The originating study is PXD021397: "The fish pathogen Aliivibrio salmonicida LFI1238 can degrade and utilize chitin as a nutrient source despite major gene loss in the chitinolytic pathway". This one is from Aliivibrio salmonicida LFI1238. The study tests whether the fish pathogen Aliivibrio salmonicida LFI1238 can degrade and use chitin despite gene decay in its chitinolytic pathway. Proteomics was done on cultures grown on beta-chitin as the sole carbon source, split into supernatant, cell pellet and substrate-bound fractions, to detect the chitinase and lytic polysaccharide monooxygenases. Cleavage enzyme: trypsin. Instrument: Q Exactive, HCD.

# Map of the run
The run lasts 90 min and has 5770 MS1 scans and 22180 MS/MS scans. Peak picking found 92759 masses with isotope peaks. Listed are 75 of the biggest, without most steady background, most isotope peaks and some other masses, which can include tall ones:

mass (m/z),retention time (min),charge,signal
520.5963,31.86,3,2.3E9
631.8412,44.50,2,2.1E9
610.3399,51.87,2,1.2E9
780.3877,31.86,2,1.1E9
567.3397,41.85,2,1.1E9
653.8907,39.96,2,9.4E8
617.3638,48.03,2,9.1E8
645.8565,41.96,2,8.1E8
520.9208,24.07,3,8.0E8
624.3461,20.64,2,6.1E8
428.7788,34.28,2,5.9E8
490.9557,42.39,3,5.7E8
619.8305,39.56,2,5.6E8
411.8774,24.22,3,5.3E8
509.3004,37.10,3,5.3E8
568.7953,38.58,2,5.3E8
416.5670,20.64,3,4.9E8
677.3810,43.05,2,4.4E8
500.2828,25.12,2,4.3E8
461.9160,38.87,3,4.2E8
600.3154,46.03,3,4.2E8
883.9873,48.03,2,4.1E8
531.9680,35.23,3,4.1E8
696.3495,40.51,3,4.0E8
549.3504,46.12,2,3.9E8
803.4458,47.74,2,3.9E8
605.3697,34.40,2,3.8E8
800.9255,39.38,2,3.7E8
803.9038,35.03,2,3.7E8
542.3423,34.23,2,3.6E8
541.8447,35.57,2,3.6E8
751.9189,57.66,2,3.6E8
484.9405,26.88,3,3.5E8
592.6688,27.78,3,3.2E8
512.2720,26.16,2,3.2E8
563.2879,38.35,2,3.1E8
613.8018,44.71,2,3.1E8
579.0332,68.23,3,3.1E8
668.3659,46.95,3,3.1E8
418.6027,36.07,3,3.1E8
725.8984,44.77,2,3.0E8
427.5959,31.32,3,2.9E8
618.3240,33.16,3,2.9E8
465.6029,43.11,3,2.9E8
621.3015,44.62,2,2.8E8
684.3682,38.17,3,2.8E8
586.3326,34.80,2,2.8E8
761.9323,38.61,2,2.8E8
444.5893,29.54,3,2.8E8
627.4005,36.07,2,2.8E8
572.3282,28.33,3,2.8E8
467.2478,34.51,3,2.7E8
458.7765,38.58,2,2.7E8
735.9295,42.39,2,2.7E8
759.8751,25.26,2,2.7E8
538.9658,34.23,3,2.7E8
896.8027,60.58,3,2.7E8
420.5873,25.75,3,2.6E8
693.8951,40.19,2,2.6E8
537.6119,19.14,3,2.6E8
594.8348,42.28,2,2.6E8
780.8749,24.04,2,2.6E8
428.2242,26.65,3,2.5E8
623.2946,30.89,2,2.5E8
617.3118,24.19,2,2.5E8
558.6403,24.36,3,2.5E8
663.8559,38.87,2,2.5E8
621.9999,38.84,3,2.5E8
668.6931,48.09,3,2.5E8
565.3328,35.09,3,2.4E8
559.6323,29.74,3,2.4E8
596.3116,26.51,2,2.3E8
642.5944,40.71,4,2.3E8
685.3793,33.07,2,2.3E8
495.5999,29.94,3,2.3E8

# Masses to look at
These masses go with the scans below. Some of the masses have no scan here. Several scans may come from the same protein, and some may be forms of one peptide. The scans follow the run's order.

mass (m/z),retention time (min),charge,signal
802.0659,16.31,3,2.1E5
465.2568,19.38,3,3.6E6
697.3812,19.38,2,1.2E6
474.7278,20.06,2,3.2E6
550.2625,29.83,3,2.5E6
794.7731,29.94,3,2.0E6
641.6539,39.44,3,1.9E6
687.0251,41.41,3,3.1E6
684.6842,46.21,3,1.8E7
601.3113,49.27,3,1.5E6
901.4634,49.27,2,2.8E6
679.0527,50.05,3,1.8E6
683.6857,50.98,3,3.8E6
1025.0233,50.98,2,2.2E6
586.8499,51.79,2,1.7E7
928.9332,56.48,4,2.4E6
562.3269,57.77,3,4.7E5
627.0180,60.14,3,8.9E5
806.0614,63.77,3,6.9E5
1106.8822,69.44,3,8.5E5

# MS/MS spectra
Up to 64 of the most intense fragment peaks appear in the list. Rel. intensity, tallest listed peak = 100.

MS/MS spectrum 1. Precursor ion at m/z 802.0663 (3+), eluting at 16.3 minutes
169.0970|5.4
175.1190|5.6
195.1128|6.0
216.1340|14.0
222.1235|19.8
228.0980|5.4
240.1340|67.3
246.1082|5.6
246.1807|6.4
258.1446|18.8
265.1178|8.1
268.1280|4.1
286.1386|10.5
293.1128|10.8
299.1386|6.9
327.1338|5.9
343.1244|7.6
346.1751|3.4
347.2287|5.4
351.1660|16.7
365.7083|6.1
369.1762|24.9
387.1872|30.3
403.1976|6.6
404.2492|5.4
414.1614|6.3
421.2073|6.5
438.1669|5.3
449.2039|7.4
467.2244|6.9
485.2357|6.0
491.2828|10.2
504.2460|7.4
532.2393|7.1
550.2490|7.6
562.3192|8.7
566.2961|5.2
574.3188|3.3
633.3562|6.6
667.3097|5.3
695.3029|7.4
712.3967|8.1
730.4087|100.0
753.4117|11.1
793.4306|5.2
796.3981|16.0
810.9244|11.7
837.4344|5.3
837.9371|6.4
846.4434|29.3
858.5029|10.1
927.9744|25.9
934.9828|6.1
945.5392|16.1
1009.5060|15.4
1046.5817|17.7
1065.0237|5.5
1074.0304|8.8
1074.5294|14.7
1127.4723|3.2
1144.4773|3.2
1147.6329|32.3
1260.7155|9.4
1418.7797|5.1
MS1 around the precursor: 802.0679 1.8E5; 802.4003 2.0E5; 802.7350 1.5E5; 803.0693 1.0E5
Fragment annotation: {"y2": 246.1807, "y3": 347.2287, "y4": 404.2492, "y5": 491.2828, "y6": 562.3192, "y7": 633.3562, "y8": 730.4087, "y8^2": 365.7083, "y9": 858.5029, "y10": 945.5392, "y11": 1046.5817, "y12": 1147.6329, "y12^2": 574.3188, "y13": 1260.7155, "y15": 1418.7797, "y16^2": 753.4117, "y17^2": 810.9244, "y18^2": 846.4434, "y19^2": 927.9744, "y20^2": 1009.5060, "y21^2": 1074.0304, "b2": 258.1446, "b3": 387.1872, "b4": 550.2490, "b10": 1144.4773, "y8-H2O": 712.3967, "y18-H2O^2": 837.4344, "y18-NH3^2": 837.9371, "y21-H2O^2": 1065.0237, "b2-H2O": 240.1340, "b3-H2O": 369.1762, "b4-H2O": 532.2393, "b5-H2O": 695.3029, "parent-NH3^3": 796.3981, "int(PA)": 169.0970, "int(SK)": 216.1340, "int(SGT-H2O)": 228.0980, "int(SGT)": 246.1082, "int(EY-CO)": 265.1178, "int(EY)": 293.1128, "int(YY-CO)": 299.1386, "int(YY)": 327.1338, "int(KEY-H2O)": 403.1976, "int(KEY)": 421.2073, "int(PAASGT)": 485.2357, "y21^2+i": 1074.5294}
Plausible peptides:
1. EKEYYADSGTITTSKPAASGTVK	near certain

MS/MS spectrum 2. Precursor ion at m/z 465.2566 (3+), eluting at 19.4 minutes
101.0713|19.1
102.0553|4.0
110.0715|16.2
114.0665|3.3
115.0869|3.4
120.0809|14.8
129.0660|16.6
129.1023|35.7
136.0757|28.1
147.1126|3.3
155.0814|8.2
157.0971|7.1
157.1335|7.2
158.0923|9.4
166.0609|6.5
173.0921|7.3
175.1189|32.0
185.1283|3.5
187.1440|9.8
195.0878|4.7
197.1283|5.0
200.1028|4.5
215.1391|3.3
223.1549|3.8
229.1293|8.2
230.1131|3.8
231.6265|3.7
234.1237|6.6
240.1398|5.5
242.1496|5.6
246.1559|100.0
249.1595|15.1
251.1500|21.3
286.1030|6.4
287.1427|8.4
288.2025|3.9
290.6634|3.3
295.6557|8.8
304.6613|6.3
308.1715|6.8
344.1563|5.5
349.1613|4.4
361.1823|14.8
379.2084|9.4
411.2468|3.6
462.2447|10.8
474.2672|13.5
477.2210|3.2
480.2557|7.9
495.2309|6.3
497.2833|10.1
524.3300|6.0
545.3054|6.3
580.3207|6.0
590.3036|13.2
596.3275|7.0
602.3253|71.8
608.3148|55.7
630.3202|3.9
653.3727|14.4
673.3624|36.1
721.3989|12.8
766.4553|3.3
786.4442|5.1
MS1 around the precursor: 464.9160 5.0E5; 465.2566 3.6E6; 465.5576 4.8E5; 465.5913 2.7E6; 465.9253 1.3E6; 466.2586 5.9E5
Fragment annotation: {"y1": 175.1189, "y2": 246.1559, "y3": 361.1823, "y4": 474.2672, "y5": 545.3054, "y6": 602.3253, "y7": 673.3624, "y8": 786.4442, "b2": 251.1500, "b3": 308.1715, "b4": 379.2084, "b5": 480.2557, "b6": 608.3148, "b6^2": 304.6613, "b7": 721.3989, "y1-NH3": 158.0923, "y2-NH3": 229.1293, "y3-NH3": 344.1563, "b5-H2O": 462.2447, "b5-H2O^2": 231.6265, "b6-H2O": 590.3036, "b6-H2O^2": 295.6557, "a2": 223.1549, "a6": 580.3207, "int(GA)": 129.0660, "int(AT-H2O)": 155.0814, "int(IA-CO)": 157.1335, "int(AT)": 173.0921, "int(IA)": 185.1283, "int(HG)": 195.0878, "int(AGA)": 200.1028, "int(TQ)": 230.1131, "int(QI)": 242.1496, "Imm-Q": 101.0713, "Imm-H": 110.0715}
Plausible peptides:
1. IHGATQIAGAIDAR	near certain

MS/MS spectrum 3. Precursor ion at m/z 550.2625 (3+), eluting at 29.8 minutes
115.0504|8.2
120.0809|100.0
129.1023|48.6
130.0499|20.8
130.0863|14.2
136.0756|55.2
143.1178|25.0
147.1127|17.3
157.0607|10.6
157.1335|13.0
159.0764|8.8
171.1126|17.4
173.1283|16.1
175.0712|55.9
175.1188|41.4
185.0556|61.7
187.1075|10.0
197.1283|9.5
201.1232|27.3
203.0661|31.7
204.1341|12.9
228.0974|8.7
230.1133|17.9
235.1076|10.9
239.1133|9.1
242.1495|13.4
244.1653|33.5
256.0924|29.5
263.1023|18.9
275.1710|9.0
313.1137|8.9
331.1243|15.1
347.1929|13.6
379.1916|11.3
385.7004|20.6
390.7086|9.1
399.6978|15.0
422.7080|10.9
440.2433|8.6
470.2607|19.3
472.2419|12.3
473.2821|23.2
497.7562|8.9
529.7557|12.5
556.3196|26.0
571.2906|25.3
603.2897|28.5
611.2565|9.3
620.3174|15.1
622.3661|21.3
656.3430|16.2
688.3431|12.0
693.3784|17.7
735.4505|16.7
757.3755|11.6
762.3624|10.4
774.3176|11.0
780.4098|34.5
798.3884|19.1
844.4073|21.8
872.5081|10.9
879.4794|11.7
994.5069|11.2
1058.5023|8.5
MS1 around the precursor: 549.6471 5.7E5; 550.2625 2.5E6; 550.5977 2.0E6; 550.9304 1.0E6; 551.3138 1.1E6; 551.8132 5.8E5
Fragment annotation: {"y1": 175.1188, "y4": 473.2821, "y5": 620.3174, "y6": 757.3755, "y6^2": 379.1916, "y7": 844.4073, "y7^2": 422.7080, "y8^2": 472.2419, "y9": 1058.5023, "y9^2": 529.7557, "y10^2": 603.2897, "y12^2": 688.3431, "b2": 203.0661, "b4": 331.1243, "y5-CH4SO": 556.3196, "y6-CH4SO": 693.3784, "y6-CH4SO^2": 347.1929, "y7-CH4SO": 780.4098, "y7-CH4SO^2": 390.7086, "y8-CH4SO": 879.4794, "y8-CH4SO^2": 440.2433, "y9-CH4SO": 994.5069, "y9-CH4SO^2": 497.7562, "y10-CH4SO^2": 571.2906, "y12-CH4SO^2": 656.3430, "b2-H2O": 185.0556, "b3-H2O": 256.0924, "b4-H2O": 313.1137, "a2": 175.0712, "int(AGL)": 242.1495, "Imm-F": 120.0809}
Plausible peptides:
1. DSAGLFDVSHM(ox)GQLR	near certain

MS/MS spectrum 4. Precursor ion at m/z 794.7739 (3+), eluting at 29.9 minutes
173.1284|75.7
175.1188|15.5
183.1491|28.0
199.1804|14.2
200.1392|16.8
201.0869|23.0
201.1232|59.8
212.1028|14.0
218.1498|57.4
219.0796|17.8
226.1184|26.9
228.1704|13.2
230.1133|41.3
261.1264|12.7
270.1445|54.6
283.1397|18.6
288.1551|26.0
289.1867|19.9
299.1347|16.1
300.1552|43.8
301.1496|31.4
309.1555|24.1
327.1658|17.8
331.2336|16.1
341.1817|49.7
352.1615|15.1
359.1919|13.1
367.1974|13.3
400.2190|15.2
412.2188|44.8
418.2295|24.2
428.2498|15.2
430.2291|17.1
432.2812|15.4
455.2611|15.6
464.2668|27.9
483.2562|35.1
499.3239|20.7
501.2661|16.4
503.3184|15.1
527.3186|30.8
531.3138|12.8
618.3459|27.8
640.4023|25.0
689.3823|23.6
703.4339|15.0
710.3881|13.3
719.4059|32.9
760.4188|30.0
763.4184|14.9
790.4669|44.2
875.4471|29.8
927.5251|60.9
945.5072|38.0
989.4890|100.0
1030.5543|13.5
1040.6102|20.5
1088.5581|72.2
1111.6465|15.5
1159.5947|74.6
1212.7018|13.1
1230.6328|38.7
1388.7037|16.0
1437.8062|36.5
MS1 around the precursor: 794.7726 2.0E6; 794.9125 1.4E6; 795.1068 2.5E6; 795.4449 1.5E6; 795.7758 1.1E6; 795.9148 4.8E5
Fragment annotation: {"y2": 218.1498, "y3": 331.2336, "y4": 432.2812, "y5": 503.3184, "y7": 703.4339, "y8": 790.4669, "y9": 927.5251, "y9^2": 464.2668, "y10": 1040.6102, "y11": 1111.6465, "y12": 1212.7018, "y14": 1437.8062, "y14^2": 719.4059, "b2": 228.1704, "b4": 428.2498, "b5": 527.3186, "b6": 640.4023, "b9": 945.5072, "y2-H2O": 200.1392, "y2-NH3": 201.1232, "y9-H2O^2": 455.2611, "b17-NH3^2": 875.4471, "a5": 499.3239, "int(QTA-H2O)": 283.1397, "int(VAE)": 300.1552, "int(QTA)": 301.1496, "int(PQT-H2O)": 309.1555, "int(PQT)": 327.1658}
Plausible peptides:
1. KVAEVIM(ox)ASPQTAIHSSIATLAK	near certain
Apparently also in the isolation window: SLSAAAVNDAASLEAAK [z=2] - b3 288.1551, y3 289.1867, b4 359.1919, y4 418.2295, b5 430.2291, b6 501.2661, y5 531.3138, y6 618.3459, y7 689.3823, y8 760.4188, y10 989.4890, y11 1088.5581, y12 1159.5947, y13 1230.6328, y15 1388.7037

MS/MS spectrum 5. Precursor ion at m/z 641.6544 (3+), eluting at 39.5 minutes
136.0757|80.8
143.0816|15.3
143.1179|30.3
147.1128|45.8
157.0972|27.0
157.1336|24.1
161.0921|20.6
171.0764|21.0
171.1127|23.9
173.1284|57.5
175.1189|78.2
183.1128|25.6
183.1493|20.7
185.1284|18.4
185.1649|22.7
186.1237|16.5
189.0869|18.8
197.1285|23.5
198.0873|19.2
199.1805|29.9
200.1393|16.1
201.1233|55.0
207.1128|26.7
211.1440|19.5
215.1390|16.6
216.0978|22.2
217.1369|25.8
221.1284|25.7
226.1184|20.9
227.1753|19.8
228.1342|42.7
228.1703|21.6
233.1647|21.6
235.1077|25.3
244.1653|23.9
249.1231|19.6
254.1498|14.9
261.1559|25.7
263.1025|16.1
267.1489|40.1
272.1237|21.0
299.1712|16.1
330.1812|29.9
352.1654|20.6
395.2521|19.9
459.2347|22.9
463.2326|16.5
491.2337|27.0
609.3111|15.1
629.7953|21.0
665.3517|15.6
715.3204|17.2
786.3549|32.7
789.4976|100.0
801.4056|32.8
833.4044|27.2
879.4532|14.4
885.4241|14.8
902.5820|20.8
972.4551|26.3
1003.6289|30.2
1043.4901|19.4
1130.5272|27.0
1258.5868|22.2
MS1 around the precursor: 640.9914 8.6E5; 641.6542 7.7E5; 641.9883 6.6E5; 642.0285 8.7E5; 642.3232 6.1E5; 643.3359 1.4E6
Fragment annotation: {"y1": 147.1128, "y2": 261.1559, "y4": 463.2326, "y6": 715.3204, "y7": 786.3549, "y8": 885.4241, "y9": 972.4551, "y10": 1043.4901, "y11": 1130.5272, "y13": 1258.5868, "y13^2": 629.7953, "b2": 201.1233, "b2-H2O": 183.1128, "b3-H2O": 330.1812, "a2": 173.1284, "int(GAS-H2O)": 198.0873, "int(GAS)": 216.0978, "int(GLG)": 228.1342, "int(GLGA)": 299.1712, "int(FFG)": 352.1654}
Plausible peptides:
1. ISFFGLGASASVAHDAMNK	near certain

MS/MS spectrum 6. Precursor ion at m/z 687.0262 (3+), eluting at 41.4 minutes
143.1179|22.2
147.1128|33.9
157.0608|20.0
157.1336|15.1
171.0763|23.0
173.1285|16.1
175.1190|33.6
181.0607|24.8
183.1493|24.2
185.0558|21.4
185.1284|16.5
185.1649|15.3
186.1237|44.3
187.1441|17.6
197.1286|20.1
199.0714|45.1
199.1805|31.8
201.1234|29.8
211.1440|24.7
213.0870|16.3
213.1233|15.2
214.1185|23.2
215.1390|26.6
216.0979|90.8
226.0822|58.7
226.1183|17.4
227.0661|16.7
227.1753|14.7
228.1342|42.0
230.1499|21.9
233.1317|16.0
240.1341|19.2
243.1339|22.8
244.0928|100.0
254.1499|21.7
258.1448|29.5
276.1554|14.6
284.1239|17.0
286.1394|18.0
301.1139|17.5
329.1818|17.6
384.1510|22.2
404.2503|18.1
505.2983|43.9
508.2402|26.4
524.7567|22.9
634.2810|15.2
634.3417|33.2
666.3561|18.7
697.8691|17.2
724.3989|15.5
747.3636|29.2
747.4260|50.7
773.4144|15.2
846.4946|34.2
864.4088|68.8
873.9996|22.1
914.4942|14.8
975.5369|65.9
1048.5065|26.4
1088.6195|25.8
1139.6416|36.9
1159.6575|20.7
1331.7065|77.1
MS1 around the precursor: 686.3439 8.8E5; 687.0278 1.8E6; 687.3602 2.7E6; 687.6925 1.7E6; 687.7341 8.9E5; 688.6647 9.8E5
Fragment annotation: {"y1": 147.1128, "y2": 276.1554, "y3": 404.2503, "y4": 505.2983, "y5": 634.3417, "y6": 747.4260, "y7": 846.4946, "y8": 975.5369, "y9": 1088.6195, "y10": 1159.6575, "y12": 1331.7065, "y12^2": 666.3561, "b2": 244.0928, "b3": 301.1139, "y2-H2O": 258.1448, "b2-H2O": 226.0822, "b2-NH3": 227.0661, "b4-H2O": 384.1510, "a2": 216.0979, "int(AI-CO)": 157.1336, "int(AI)": 185.1284, "int(NV-CO)": 186.1237, "int(TI-CO)": 187.1441, "int(TI-H2O)": 197.1286, "int(NV)": 214.1185, "int(TI)": 215.1390, "int(IN)": 228.1342, "int(TK)": 230.1499, "int(IE)": 243.1339, "int(TIN)": 329.1818}
Plausible peptides:
1. NEGTINVGDAIEVLETKEK	near certain

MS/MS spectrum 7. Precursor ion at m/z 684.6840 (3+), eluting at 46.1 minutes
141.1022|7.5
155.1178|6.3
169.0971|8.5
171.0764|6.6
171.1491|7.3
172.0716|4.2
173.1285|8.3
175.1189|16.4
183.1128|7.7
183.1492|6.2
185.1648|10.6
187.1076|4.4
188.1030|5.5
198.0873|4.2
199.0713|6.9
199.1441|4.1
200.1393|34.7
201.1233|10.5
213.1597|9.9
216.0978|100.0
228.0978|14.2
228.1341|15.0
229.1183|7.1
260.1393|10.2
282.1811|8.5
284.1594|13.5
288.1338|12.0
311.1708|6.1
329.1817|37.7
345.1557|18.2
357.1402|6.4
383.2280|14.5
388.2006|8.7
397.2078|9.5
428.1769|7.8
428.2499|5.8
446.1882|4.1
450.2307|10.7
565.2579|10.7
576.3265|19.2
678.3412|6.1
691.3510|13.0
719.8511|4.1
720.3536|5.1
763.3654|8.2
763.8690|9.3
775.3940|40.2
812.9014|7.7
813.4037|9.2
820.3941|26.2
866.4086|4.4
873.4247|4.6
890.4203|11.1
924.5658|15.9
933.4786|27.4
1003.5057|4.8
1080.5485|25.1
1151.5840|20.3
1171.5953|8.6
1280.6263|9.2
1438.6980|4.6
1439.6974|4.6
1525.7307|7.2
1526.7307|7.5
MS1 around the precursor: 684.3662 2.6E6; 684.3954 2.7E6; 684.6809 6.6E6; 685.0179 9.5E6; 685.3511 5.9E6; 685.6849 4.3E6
Fragment annotation: {"y1": 175.1189, "y4": 576.3265, "y5": 691.3510, "y6": 820.3941, "y7": 933.4786, "y8": 1080.5485, "y9": 1151.5840, "y10": 1280.6263, "y12": 1438.6980, "y12^2": 719.8511, "y13": 1525.7307, "y13^2": 763.3654, "y14^2": 812.9014, "b2": 216.0978, "b3": 329.1817, "b4": 428.2499, "b2-H2O": 198.0873, "b2-NH3": 199.0713, "b3-H2O": 311.1708, "a2": 188.1030, "int(VS-H2O)": 169.0971, "int(VV-CO)": 171.1491, "int(LV-CO)": 185.1648, "int(VS)": 187.1076, "int(VV)": 199.1441, "int(NL-CO)": 200.1393, "int(LV)": 213.1597, "int(NL)": 228.1341, "y12^2+i": 720.3536, "y13^2+i": 763.8690, "y14^2+i": 813.4037, "y12+i": 1439.6974, "y13+i": 1526.7307}
Plausible peptides:
1. TNLVVSGTEAFIEDSWKR	near certain

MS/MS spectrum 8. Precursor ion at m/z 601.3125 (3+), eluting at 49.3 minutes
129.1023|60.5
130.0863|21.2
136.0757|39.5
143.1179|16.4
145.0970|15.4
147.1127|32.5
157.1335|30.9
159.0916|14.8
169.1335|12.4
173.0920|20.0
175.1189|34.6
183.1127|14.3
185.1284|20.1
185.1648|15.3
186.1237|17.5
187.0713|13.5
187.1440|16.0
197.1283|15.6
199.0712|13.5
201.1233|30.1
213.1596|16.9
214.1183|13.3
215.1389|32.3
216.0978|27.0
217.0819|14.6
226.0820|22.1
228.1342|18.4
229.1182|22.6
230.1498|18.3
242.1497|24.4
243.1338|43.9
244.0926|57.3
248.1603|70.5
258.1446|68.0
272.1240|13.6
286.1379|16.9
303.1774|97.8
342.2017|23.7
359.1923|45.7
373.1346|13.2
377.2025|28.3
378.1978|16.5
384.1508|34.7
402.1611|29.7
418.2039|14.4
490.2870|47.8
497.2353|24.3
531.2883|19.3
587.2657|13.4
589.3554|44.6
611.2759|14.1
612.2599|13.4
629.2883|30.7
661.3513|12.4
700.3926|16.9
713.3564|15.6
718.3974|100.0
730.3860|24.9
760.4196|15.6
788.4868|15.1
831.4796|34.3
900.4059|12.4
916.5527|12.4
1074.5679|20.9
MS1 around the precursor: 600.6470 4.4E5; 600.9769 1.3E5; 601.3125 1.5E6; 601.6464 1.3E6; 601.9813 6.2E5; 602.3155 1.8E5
Against scan 6, the neutral mass is about 257.14 Da lighter. Recurring here: scan 6's b2 and y1. Moved by the same mass: scan 6's y4 to 248.1603 (y2 here), y5 to 377.2025 (y3 here), y6 to 490.2870 (y4 here), y7 to 589.3554 (y5 here), y8 to 718.3974 (y6 here).
Fragment annotation: {"y1": 147.1127, "y2": 248.1603, "y3": 377.2025, "y4": 490.2870, "y5": 589.3554, "y6": 718.3974, "y7": 831.4796, "y10": 1074.5679, "b2": 244.0926, "b4": 402.1611, "b6": 629.2883, "b9": 900.4059, "y1-H2O": 129.1023, "y1-NH3": 130.0863, "y2-H2O": 230.1498, "y3-H2O": 359.1923, "y6-H2O": 700.3926, "b2-H2O": 226.0820, "b4-H2O": 384.1508, "b5-H2O": 497.2353, "b6-H2O": 611.2759, "b6-NH3": 612.2599, "a2": 216.0978, "int(AI-CO)": 157.1335, "int(AI)": 185.1284, "int(VL-CO)": 185.1648, "int(NV-CO)": 186.1237, "int(EG)": 187.0713, "int(TI-CO)": 187.1440, "int(TI-H2O)": 197.1283, "int(EV-CO)": 201.1233, "int(VL)": 213.1596, "int(NV)": 214.1183, "int(TI)": 215.1389, "int(IN)": 228.1342, "int(EV)": 229.1182, "int(IE)": 243.1338, "int(VGD)": 272.1240, "int(IEV)": 342.2017}
Plausible peptides:
1. NEGTINVGDAIEVLETK	near certain

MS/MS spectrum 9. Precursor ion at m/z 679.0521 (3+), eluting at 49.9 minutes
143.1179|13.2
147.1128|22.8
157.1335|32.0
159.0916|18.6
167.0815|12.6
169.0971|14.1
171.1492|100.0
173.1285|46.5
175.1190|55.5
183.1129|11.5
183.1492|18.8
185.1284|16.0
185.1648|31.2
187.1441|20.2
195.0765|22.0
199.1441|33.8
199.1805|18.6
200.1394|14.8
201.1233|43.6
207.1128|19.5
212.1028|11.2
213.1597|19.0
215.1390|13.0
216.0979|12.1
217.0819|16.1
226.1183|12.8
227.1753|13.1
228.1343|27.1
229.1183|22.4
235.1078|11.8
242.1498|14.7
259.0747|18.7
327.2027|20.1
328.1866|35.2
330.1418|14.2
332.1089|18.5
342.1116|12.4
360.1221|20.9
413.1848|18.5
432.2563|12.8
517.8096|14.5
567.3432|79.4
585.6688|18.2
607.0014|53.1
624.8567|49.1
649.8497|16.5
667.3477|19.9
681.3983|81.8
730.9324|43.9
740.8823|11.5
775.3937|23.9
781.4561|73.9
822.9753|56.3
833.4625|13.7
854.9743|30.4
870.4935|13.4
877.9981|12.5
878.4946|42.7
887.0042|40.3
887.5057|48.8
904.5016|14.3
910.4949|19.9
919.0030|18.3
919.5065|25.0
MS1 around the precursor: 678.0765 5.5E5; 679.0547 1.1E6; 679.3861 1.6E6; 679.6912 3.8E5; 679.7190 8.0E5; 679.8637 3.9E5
Fragment annotation: {"y1": 175.1190, "y9^2": 517.8096, "y10^2": 567.3432, "y11^2": 624.8567, "y12^2": 681.3983, "y13^2": 730.9324, "y14^2": 781.4561, "y15^2": 854.9743, "y16^2": 919.0030, "b2": 199.1441, "b3": 327.2027, "y7-NH3": 833.4625, "y8-NH3": 904.5016, "y15-CH4SO^2": 822.9753, "y16-CH4SO^2": 887.0042, "y16-NH3^2": 910.4949, "a2": 171.1492, "int(VID)": 328.1866, "y16-CH4SO^2+i": 887.5057, "y16^2+i": 919.5065}
Plausible peptides:
1. VVQM(ox)TVIDVLATGFTLRR	near certain

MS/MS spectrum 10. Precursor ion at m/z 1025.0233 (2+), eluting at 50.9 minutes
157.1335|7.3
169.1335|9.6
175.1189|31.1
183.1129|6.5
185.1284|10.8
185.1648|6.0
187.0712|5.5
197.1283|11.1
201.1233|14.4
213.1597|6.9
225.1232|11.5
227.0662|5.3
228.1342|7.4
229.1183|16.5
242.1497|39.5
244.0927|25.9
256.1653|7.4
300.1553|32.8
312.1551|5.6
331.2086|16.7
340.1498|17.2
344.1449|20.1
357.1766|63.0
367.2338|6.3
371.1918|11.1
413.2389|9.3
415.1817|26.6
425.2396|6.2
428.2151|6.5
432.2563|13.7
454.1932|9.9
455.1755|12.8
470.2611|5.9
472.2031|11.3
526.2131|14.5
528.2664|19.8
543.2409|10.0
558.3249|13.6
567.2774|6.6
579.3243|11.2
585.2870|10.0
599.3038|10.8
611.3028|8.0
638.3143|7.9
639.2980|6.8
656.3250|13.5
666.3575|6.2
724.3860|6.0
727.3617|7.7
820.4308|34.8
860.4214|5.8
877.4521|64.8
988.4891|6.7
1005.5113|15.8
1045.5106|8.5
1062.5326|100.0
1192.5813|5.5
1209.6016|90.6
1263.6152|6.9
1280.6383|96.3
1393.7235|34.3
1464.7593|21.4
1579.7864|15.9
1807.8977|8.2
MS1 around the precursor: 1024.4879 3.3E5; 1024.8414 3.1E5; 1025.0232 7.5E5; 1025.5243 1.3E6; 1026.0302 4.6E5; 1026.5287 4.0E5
Fragment annotation: {"y1": 175.1189, "y3": 331.2086, "y4": 432.2563, "y5": 579.3243, "y6": 666.3575, "y8": 820.4308, "y9": 877.4521, "y10": 1005.5113, "y11": 1062.5326, "y12": 1209.6016, "y13": 1280.6383, "y14": 1393.7235, "y15": 1464.7593, "y16": 1579.7864, "y18": 1807.8977, "b2": 242.1497, "b3": 357.1766, "b4": 470.2611, "b5": 585.2870, "b6": 656.3250, "y9-NH3": 860.4214, "y10-NH3": 988.4891, "y11-NH3": 1045.5106, "y12-NH3": 1192.5813, "y13-NH3": 1263.6152, "b2-NH3": 225.1232, "b3-NH3": 340.1498, "b5-H2O": 567.2774, "b6-H2O": 638.3143, "b6-NH3": 639.2980, "int(AL-CO)": 157.1335, "int(AL)": 185.1284, "int(DA)": 187.0712, "int(DL-CO)": 201.1233, "int(DL)": 229.1183, "int(QD)": 244.0927, "int(ALA)": 256.1653, "int(LDA)": 300.1553, "int(DLD)": 344.1449, "int(DALA)": 371.1918, "int(LDAL)": 413.2389, "int(DLDA)": 415.1817, "int(QDLD)": 472.2031}
Plausible peptides:
1. LQDLDALAFGQGPGSFTGVR	near certain

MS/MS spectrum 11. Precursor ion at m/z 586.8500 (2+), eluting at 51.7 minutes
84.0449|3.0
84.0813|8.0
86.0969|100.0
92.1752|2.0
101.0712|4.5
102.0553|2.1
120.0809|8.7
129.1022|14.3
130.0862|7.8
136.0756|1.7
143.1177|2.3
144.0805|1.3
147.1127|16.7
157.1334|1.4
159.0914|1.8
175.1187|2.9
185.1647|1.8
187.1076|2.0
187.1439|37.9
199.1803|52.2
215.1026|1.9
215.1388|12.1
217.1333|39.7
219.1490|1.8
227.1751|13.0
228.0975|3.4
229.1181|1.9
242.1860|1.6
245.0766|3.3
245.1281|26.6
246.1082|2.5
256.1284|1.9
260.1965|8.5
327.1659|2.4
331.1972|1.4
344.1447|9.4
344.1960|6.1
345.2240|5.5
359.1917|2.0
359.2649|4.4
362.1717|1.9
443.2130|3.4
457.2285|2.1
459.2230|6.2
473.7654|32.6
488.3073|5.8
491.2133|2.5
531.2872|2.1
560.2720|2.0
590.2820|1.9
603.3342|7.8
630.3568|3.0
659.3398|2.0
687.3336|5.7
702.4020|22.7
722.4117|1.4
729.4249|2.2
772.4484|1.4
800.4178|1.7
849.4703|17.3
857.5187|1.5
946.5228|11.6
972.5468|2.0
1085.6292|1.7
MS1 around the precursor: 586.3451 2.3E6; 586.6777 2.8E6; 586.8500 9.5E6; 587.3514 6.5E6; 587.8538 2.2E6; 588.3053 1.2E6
Fragment annotation: {"y1": 147.1127, "y2": 260.1965, "y3": 359.2649, "y4": 488.3073, "y5": 603.3342, "y6": 702.4020, "y7": 849.4703, "y8": 946.5228, "y8^2": 473.7654, "b2": 227.1751, "y1-H2O": 129.1022, "y1-NH3": 130.0862, "y2-H2O": 242.1860, "a2": 199.1803, "int(VD-CO)": 187.1076, "int(VD)": 215.1026, "int(PF-CO)": 217.1333, "int(EV)": 229.1181, "int(DE)": 245.0766, "int(PF)": 245.1281, "int(VDE)": 344.1447, "int(PFV)": 344.1960, "int(FVD)": 362.1717, "int(VDEV)": 443.2130, "int(DEVL)": 457.2285, "int(PFVD)": 459.2230, "int(FVDE)": 491.2133, "int(PFVDEV)": 687.3336, "Imm-E-H2O": 84.0449, "Imm-K-NH3": 84.0813, "Imm-L/I": 86.0969, "Imm-E": 102.0553, "Imm-F": 120.0809}
Plausible peptides:
1. ILPFVDEVLK	near certain
Apparently also in the isolation window: TLVSSAIIDKVVADLGR [z=3] - y1 175.1187, b2 215.1388, y3 345.2240, y5 531.2872, y6 630.3568, y7 729.4249, y8 857.5187, y9 972.5468, y10 1085.6292

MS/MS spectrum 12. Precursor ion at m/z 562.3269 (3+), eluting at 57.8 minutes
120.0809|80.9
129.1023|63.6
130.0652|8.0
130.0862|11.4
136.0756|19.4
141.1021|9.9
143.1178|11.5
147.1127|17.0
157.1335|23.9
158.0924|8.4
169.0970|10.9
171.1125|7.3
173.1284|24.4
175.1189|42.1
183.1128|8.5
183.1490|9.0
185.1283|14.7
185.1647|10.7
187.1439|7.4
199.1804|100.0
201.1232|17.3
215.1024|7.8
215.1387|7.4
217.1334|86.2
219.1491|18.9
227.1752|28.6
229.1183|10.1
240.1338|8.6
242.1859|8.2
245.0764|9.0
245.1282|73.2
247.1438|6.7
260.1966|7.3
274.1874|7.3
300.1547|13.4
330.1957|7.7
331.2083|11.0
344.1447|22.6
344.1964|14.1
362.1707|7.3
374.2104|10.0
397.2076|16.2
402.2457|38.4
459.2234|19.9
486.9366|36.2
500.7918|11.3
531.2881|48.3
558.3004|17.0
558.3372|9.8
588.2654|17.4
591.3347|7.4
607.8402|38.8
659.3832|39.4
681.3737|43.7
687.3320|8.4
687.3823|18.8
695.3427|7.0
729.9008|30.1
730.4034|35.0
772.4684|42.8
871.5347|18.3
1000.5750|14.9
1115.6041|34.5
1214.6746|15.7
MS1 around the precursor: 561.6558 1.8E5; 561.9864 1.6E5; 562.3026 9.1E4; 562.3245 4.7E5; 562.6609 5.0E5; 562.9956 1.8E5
Compared with scan 11, the neutral mass is about 512.27 Da heavier. The peaks in common include scan 11's b2. Shifted by that mass: scan 11's y1 to 659.3832 (y6 here), y2 to 772.4684 (y7 here), y3 to 871.5347 (y8 here), y4 to 1000.5750 (y9 here), y5 to 1115.6041 (y10 here).
Fragment annotation: {"y1": 175.1189, "y2": 274.1874, "y3": 331.2083, "y4": 402.2457, "y5": 531.2881, "y6": 659.3832, "y6^2": 330.1957, "y7": 772.4684, "y8": 871.5347, "y9": 1000.5750, "y9^2": 500.7918, "y10": 1115.6041, "y10^2": 558.3004, "y11": 1214.6746, "y11^2": 607.8402, "y12^2": 681.3737, "y13^2": 729.9008, "y13^3": 486.9366, "b2": 227.1752, "y1-NH3": 158.0924, "a2": 199.1804, "int(EV-CO)": 201.1232, "int(VD)": 215.1024, "int(PF-CO)": 217.1334, "int(FV-CO)": 219.1491, "int(EV)": 229.1183, "int(LK)": 242.1859, "int(DE)": 245.0764, "int(PF)": 245.1282, "int(FV)": 247.1438, "int(VDE)": 344.1447, "int(PFV)": 344.1964, "int(FVD)": 362.1707, "int(PFVD)": 459.2234, "int(PFVDE)": 588.2654, "int(PFVDEV)": 687.3320, "Imm-F": 120.0809, "y13^2+i": 730.4034}
Plausible peptides:
1. ILPFVDEVLKEAGVR	near certain

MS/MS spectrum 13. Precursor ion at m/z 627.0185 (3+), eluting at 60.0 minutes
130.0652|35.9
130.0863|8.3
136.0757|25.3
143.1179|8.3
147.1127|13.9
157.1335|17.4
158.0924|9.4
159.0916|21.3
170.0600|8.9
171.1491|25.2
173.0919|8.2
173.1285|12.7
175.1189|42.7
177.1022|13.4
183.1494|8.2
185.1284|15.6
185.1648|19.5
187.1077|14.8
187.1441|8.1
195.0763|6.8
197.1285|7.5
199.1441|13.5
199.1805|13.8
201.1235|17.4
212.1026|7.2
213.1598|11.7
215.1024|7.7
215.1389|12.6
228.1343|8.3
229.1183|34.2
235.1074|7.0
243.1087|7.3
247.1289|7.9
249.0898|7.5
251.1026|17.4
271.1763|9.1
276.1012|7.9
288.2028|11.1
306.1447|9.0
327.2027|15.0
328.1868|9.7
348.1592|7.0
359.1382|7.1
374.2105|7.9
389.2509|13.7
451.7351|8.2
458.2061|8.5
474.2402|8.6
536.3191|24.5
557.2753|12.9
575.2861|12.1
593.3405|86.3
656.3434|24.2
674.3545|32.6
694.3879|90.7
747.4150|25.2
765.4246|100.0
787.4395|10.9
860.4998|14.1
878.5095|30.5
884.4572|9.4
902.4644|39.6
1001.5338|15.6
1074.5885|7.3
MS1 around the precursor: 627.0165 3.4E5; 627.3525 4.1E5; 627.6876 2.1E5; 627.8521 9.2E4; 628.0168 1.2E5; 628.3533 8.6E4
Relative to scan 9, this peptide measures about 156.10 Da lighter. Shared peaks include scan 9's b2, b3 and y1.
Fragment annotation: {"y1": 175.1189, "y2": 288.2028, "y3": 389.2509, "y4": 536.3191, "y5": 593.3405, "y6": 694.3879, "y7": 765.4246, "y8": 878.5095, "b2": 199.1441, "b3": 327.2027, "b4": 474.2402, "b5": 575.2861, "b6": 674.3545, "b7": 787.4395, "b8": 902.4644, "b9": 1001.5338, "y1-NH3": 158.0924, "y2-NH3": 271.1763, "y7-H2O": 747.4150, "y7-H2O^2": 374.2105, "y8-H2O": 860.4998, "y10-H2O": 1074.5885, "b5-H2O": 557.2753, "b6-H2O": 656.3434, "b8-H2O": 884.4572, "a2": 171.1491, "int(LA-CO)": 157.1335, "int(AT)": 173.0919, "int(TV-CO)": 173.1285, "int(LA)": 185.1284, "int(VI-CO)": 185.1648, "int(DV-CO)": 187.1077, "int(TL-CO)": 187.1441, "int(TL-H2O)": 197.1285, "int(TV)": 201.1235, "int(VI)": 213.1598, "int(DV)": 215.1024, "int(TL)": 215.1389, "int(VQ)": 228.1343, "int(ID)": 229.1183, "int(M(ox)T)": 249.0898, "int(QM(ox))": 276.1012, "int(TGF)": 306.1447, "int(VID)": 328.1868, "int(M(ox)TV)": 348.1592}
Plausible peptides:
1. VVQM(ox)TVIDVLATGFTLR	near certain

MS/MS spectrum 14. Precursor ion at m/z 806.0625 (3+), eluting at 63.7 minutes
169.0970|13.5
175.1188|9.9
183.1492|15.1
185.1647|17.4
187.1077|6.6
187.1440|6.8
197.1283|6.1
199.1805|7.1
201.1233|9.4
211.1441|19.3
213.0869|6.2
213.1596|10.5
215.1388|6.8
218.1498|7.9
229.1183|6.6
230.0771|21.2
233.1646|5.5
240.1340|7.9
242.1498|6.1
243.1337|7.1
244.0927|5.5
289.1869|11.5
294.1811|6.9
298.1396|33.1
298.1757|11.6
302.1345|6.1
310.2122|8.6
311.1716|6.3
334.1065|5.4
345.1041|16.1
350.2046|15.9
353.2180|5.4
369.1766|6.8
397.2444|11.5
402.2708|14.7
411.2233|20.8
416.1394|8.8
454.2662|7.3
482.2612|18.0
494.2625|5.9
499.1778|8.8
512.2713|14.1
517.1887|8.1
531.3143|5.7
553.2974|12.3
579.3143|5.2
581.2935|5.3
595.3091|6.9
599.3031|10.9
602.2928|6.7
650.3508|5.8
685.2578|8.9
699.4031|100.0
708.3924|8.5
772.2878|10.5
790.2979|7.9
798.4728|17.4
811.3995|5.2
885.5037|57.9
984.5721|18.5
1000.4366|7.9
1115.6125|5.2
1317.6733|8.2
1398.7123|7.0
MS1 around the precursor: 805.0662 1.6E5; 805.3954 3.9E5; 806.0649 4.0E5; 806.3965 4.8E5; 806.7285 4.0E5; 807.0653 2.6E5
Fragment annotation: {"y2": 218.1498, "y3": 289.1869, "y4": 402.2708, "y5": 531.3143, "y7": 699.4031, "y7^2": 350.2046, "y8": 798.4728, "y9": 885.5037, "y10": 984.5721, "y11": 1115.6125, "y13": 1317.6733, "b2": 230.0771, "b3": 345.1041, "b4": 416.1394, "b5": 517.1887, "b7": 790.2979, "b9": 1000.4366, "y2-NH3": 201.1233, "b5-H2O": 499.1778, "b6-H2O": 685.2578, "b7-H2O": 772.2878, "int(PA)": 169.0970, "int(PL-CO)": 183.1492, "int(LV-CO)": 185.1647, "int(VS)": 187.1077, "int(VP)": 197.1283, "int(PL)": 211.1441, "int(LV)": 213.1596, "int(EL-CO)": 215.1388, "int(EL)": 243.1337, "int(PAE)": 298.1396, "int(SPL)": 298.1757, "int(VSD)": 302.1345, "int(PLV)": 310.2122, "int(SDM)": 334.1065, "int(SPLV)": 397.2444, "int(PAEL)": 411.2233, "int(PAELA)": 482.2612, "int(PLVSD)": 512.2713, "int(PAELAA)": 553.2974}
Plausible peptides:
1. NDDATWSPLVSDMVSVPAELAAK	near certain

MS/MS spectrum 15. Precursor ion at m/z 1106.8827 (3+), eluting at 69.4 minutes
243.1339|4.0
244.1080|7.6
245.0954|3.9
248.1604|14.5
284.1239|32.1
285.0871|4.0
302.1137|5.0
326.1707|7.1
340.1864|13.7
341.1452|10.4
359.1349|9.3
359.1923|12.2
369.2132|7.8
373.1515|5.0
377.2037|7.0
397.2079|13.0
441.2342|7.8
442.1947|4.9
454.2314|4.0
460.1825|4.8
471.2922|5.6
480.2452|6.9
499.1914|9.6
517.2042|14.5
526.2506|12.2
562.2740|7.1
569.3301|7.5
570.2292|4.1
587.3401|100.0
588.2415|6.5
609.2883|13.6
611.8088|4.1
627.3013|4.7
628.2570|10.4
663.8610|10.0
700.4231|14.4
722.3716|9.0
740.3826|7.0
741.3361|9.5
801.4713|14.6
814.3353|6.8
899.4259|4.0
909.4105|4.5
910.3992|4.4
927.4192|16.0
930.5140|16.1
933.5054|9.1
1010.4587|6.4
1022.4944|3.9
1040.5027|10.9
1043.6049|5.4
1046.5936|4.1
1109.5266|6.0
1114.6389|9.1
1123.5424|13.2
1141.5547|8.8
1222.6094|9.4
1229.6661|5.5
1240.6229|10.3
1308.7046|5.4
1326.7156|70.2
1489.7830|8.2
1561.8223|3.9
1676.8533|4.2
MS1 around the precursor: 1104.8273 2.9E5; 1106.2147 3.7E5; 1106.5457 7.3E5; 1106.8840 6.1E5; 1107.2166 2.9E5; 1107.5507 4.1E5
Fragment annotation: {"y2": 248.1604, "y3": 377.2037, "y5": 587.3401, "y6": 700.4231, "y7": 801.4713, "y8": 930.5140, "y9": 1043.6049, "y10": 1114.6389, "y11": 1229.6661, "y12": 1326.7156, "y12^2": 663.8610, "y13": 1489.7830, "b3": 326.1707, "b4": 454.2314, "b7": 741.3361, "b8": 927.4192, "b9": 1040.5027, "b10": 1141.5547, "b11": 1240.6229, "y3-H2O": 359.1923, "y5-H2O": 569.3301, "y12-H2O": 1308.7046, "b8-H2O": 909.4105, "b8-NH3": 910.3992, "b9-H2O": 1022.4944, "b10-H2O": 1123.5424, "b11-H2O": 1222.6094, "a8": 899.4259, "int(LE)": 243.1339, "int(GW)": 244.1080, "int(PDA)": 284.1239, "int(WD)": 302.1137, "int(PLE)": 340.1864, "int(PDQ)": 341.1452, "int(GWD)": 359.1349, "int(GEW)": 373.1515, "int(PDAL)": 397.2079, "int(ETLP)": 441.2342, "int(PDQT)": 442.1947, "int(TGWD)": 460.1825, "int(PDALE)": 526.2506, "int(PDALET)": 627.3013, "int(PDQTGE)": 628.2570}
Plausible peptides:
1. LPDQTGEWLTVGTGWDAYPDALETLPLETK via the M+2 peak	near certain

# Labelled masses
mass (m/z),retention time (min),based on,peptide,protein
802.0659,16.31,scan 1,EKEYYADSGTITTSKPAASGTVK,Ferredoxin (B6ER40)
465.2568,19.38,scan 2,IHGATQIAGAIDAR,tRNA threonylcarbamoyladenosine biosynthesis protein TsaB (B6EI13)
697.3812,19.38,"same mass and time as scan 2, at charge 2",IHGATQIAGAIDAR,tRNA threonylcarbamoyladenosine biosynthesis protein TsaB (B6EI13)
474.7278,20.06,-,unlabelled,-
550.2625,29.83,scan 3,DSAGLFDVSHM(ox)GQLR,aminomethyltransferase (B6ERB8)
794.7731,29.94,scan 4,KVAEVIM(ox)ASPQTAIHSSIATLAK,hexR
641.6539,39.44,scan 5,ISFFGLGASASVAHDAMNK,hexR
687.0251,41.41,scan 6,NEGTINVGDAIEVLETKEK,Ferredoxin (B6ER40)
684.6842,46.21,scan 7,TNLVVSGTEAFIEDSWKR,Ferredoxin (B6ER40)
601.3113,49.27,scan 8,NEGTINVGDAIEVLETK,Ferredoxin (B6ER40)
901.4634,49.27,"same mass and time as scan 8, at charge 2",NEGTINVGDAIEVLETK,Ferredoxin (B6ER40)
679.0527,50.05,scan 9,VVQM(ox)TVIDVLATGFTLRR,hexR
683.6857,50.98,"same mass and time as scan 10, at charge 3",LQDLDALAFGQGPGSFTGVR,tRNA threonylcarbamoyladenosine biosynthesis protein TsaB (B6EI13)
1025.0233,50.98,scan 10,LQDLDALAFGQGPGSFTGVR,tRNA threonylcarbamoyladenosine biosynthesis protein TsaB (B6EI13)
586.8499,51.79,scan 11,ILPFVDEVLK,tRNA threonylcarbamoyladenosine biosynthesis protein TsaB (B6EI13)
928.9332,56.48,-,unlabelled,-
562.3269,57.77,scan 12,ILPFVDEVLKEAGVR,tRNA threonylcarbamoyladenosine biosynthesis protein TsaB (B6EI13)
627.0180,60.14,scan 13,VVQM(ox)TVIDVLATGFTLR,hexR
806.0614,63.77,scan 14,NDDATWSPLVSDMVSVPAELAAK,tRNA threonylcarbamoyladenosine biosynthesis protein TsaB (B6EI13)
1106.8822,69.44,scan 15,LPDQTGEWLTVGTGWDAYPDALETLPLETK via the M+2 peak,tRNA threonylcarbamoyladenosine biosynthesis protein TsaB (B6EI13)

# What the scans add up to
- Scans 1, 6, 7 and 8: 4 peptides of Ferredoxin (VSAL_II0416, B6ER40). These scans cover residues 182-199 and 259-298 of its 390 residues.
- Scans 2, 10, 11, 12, 14 and 15: 6 peptides of tRNA threonylcarbamoyladenosine biosynthesis protein TsaB (VSAL_I0910, B6EI13). These scans cover residues 40-74, 107-120 and 132-184 of its 233 residues.
- Scans 4, 5, 9 and 13: 4 peptides of HTH-type transcriptional regulator HexR (hexR, B6EHQ5). These scans cover residues 20-42, 131-149 and 241-258 of its 284 residues.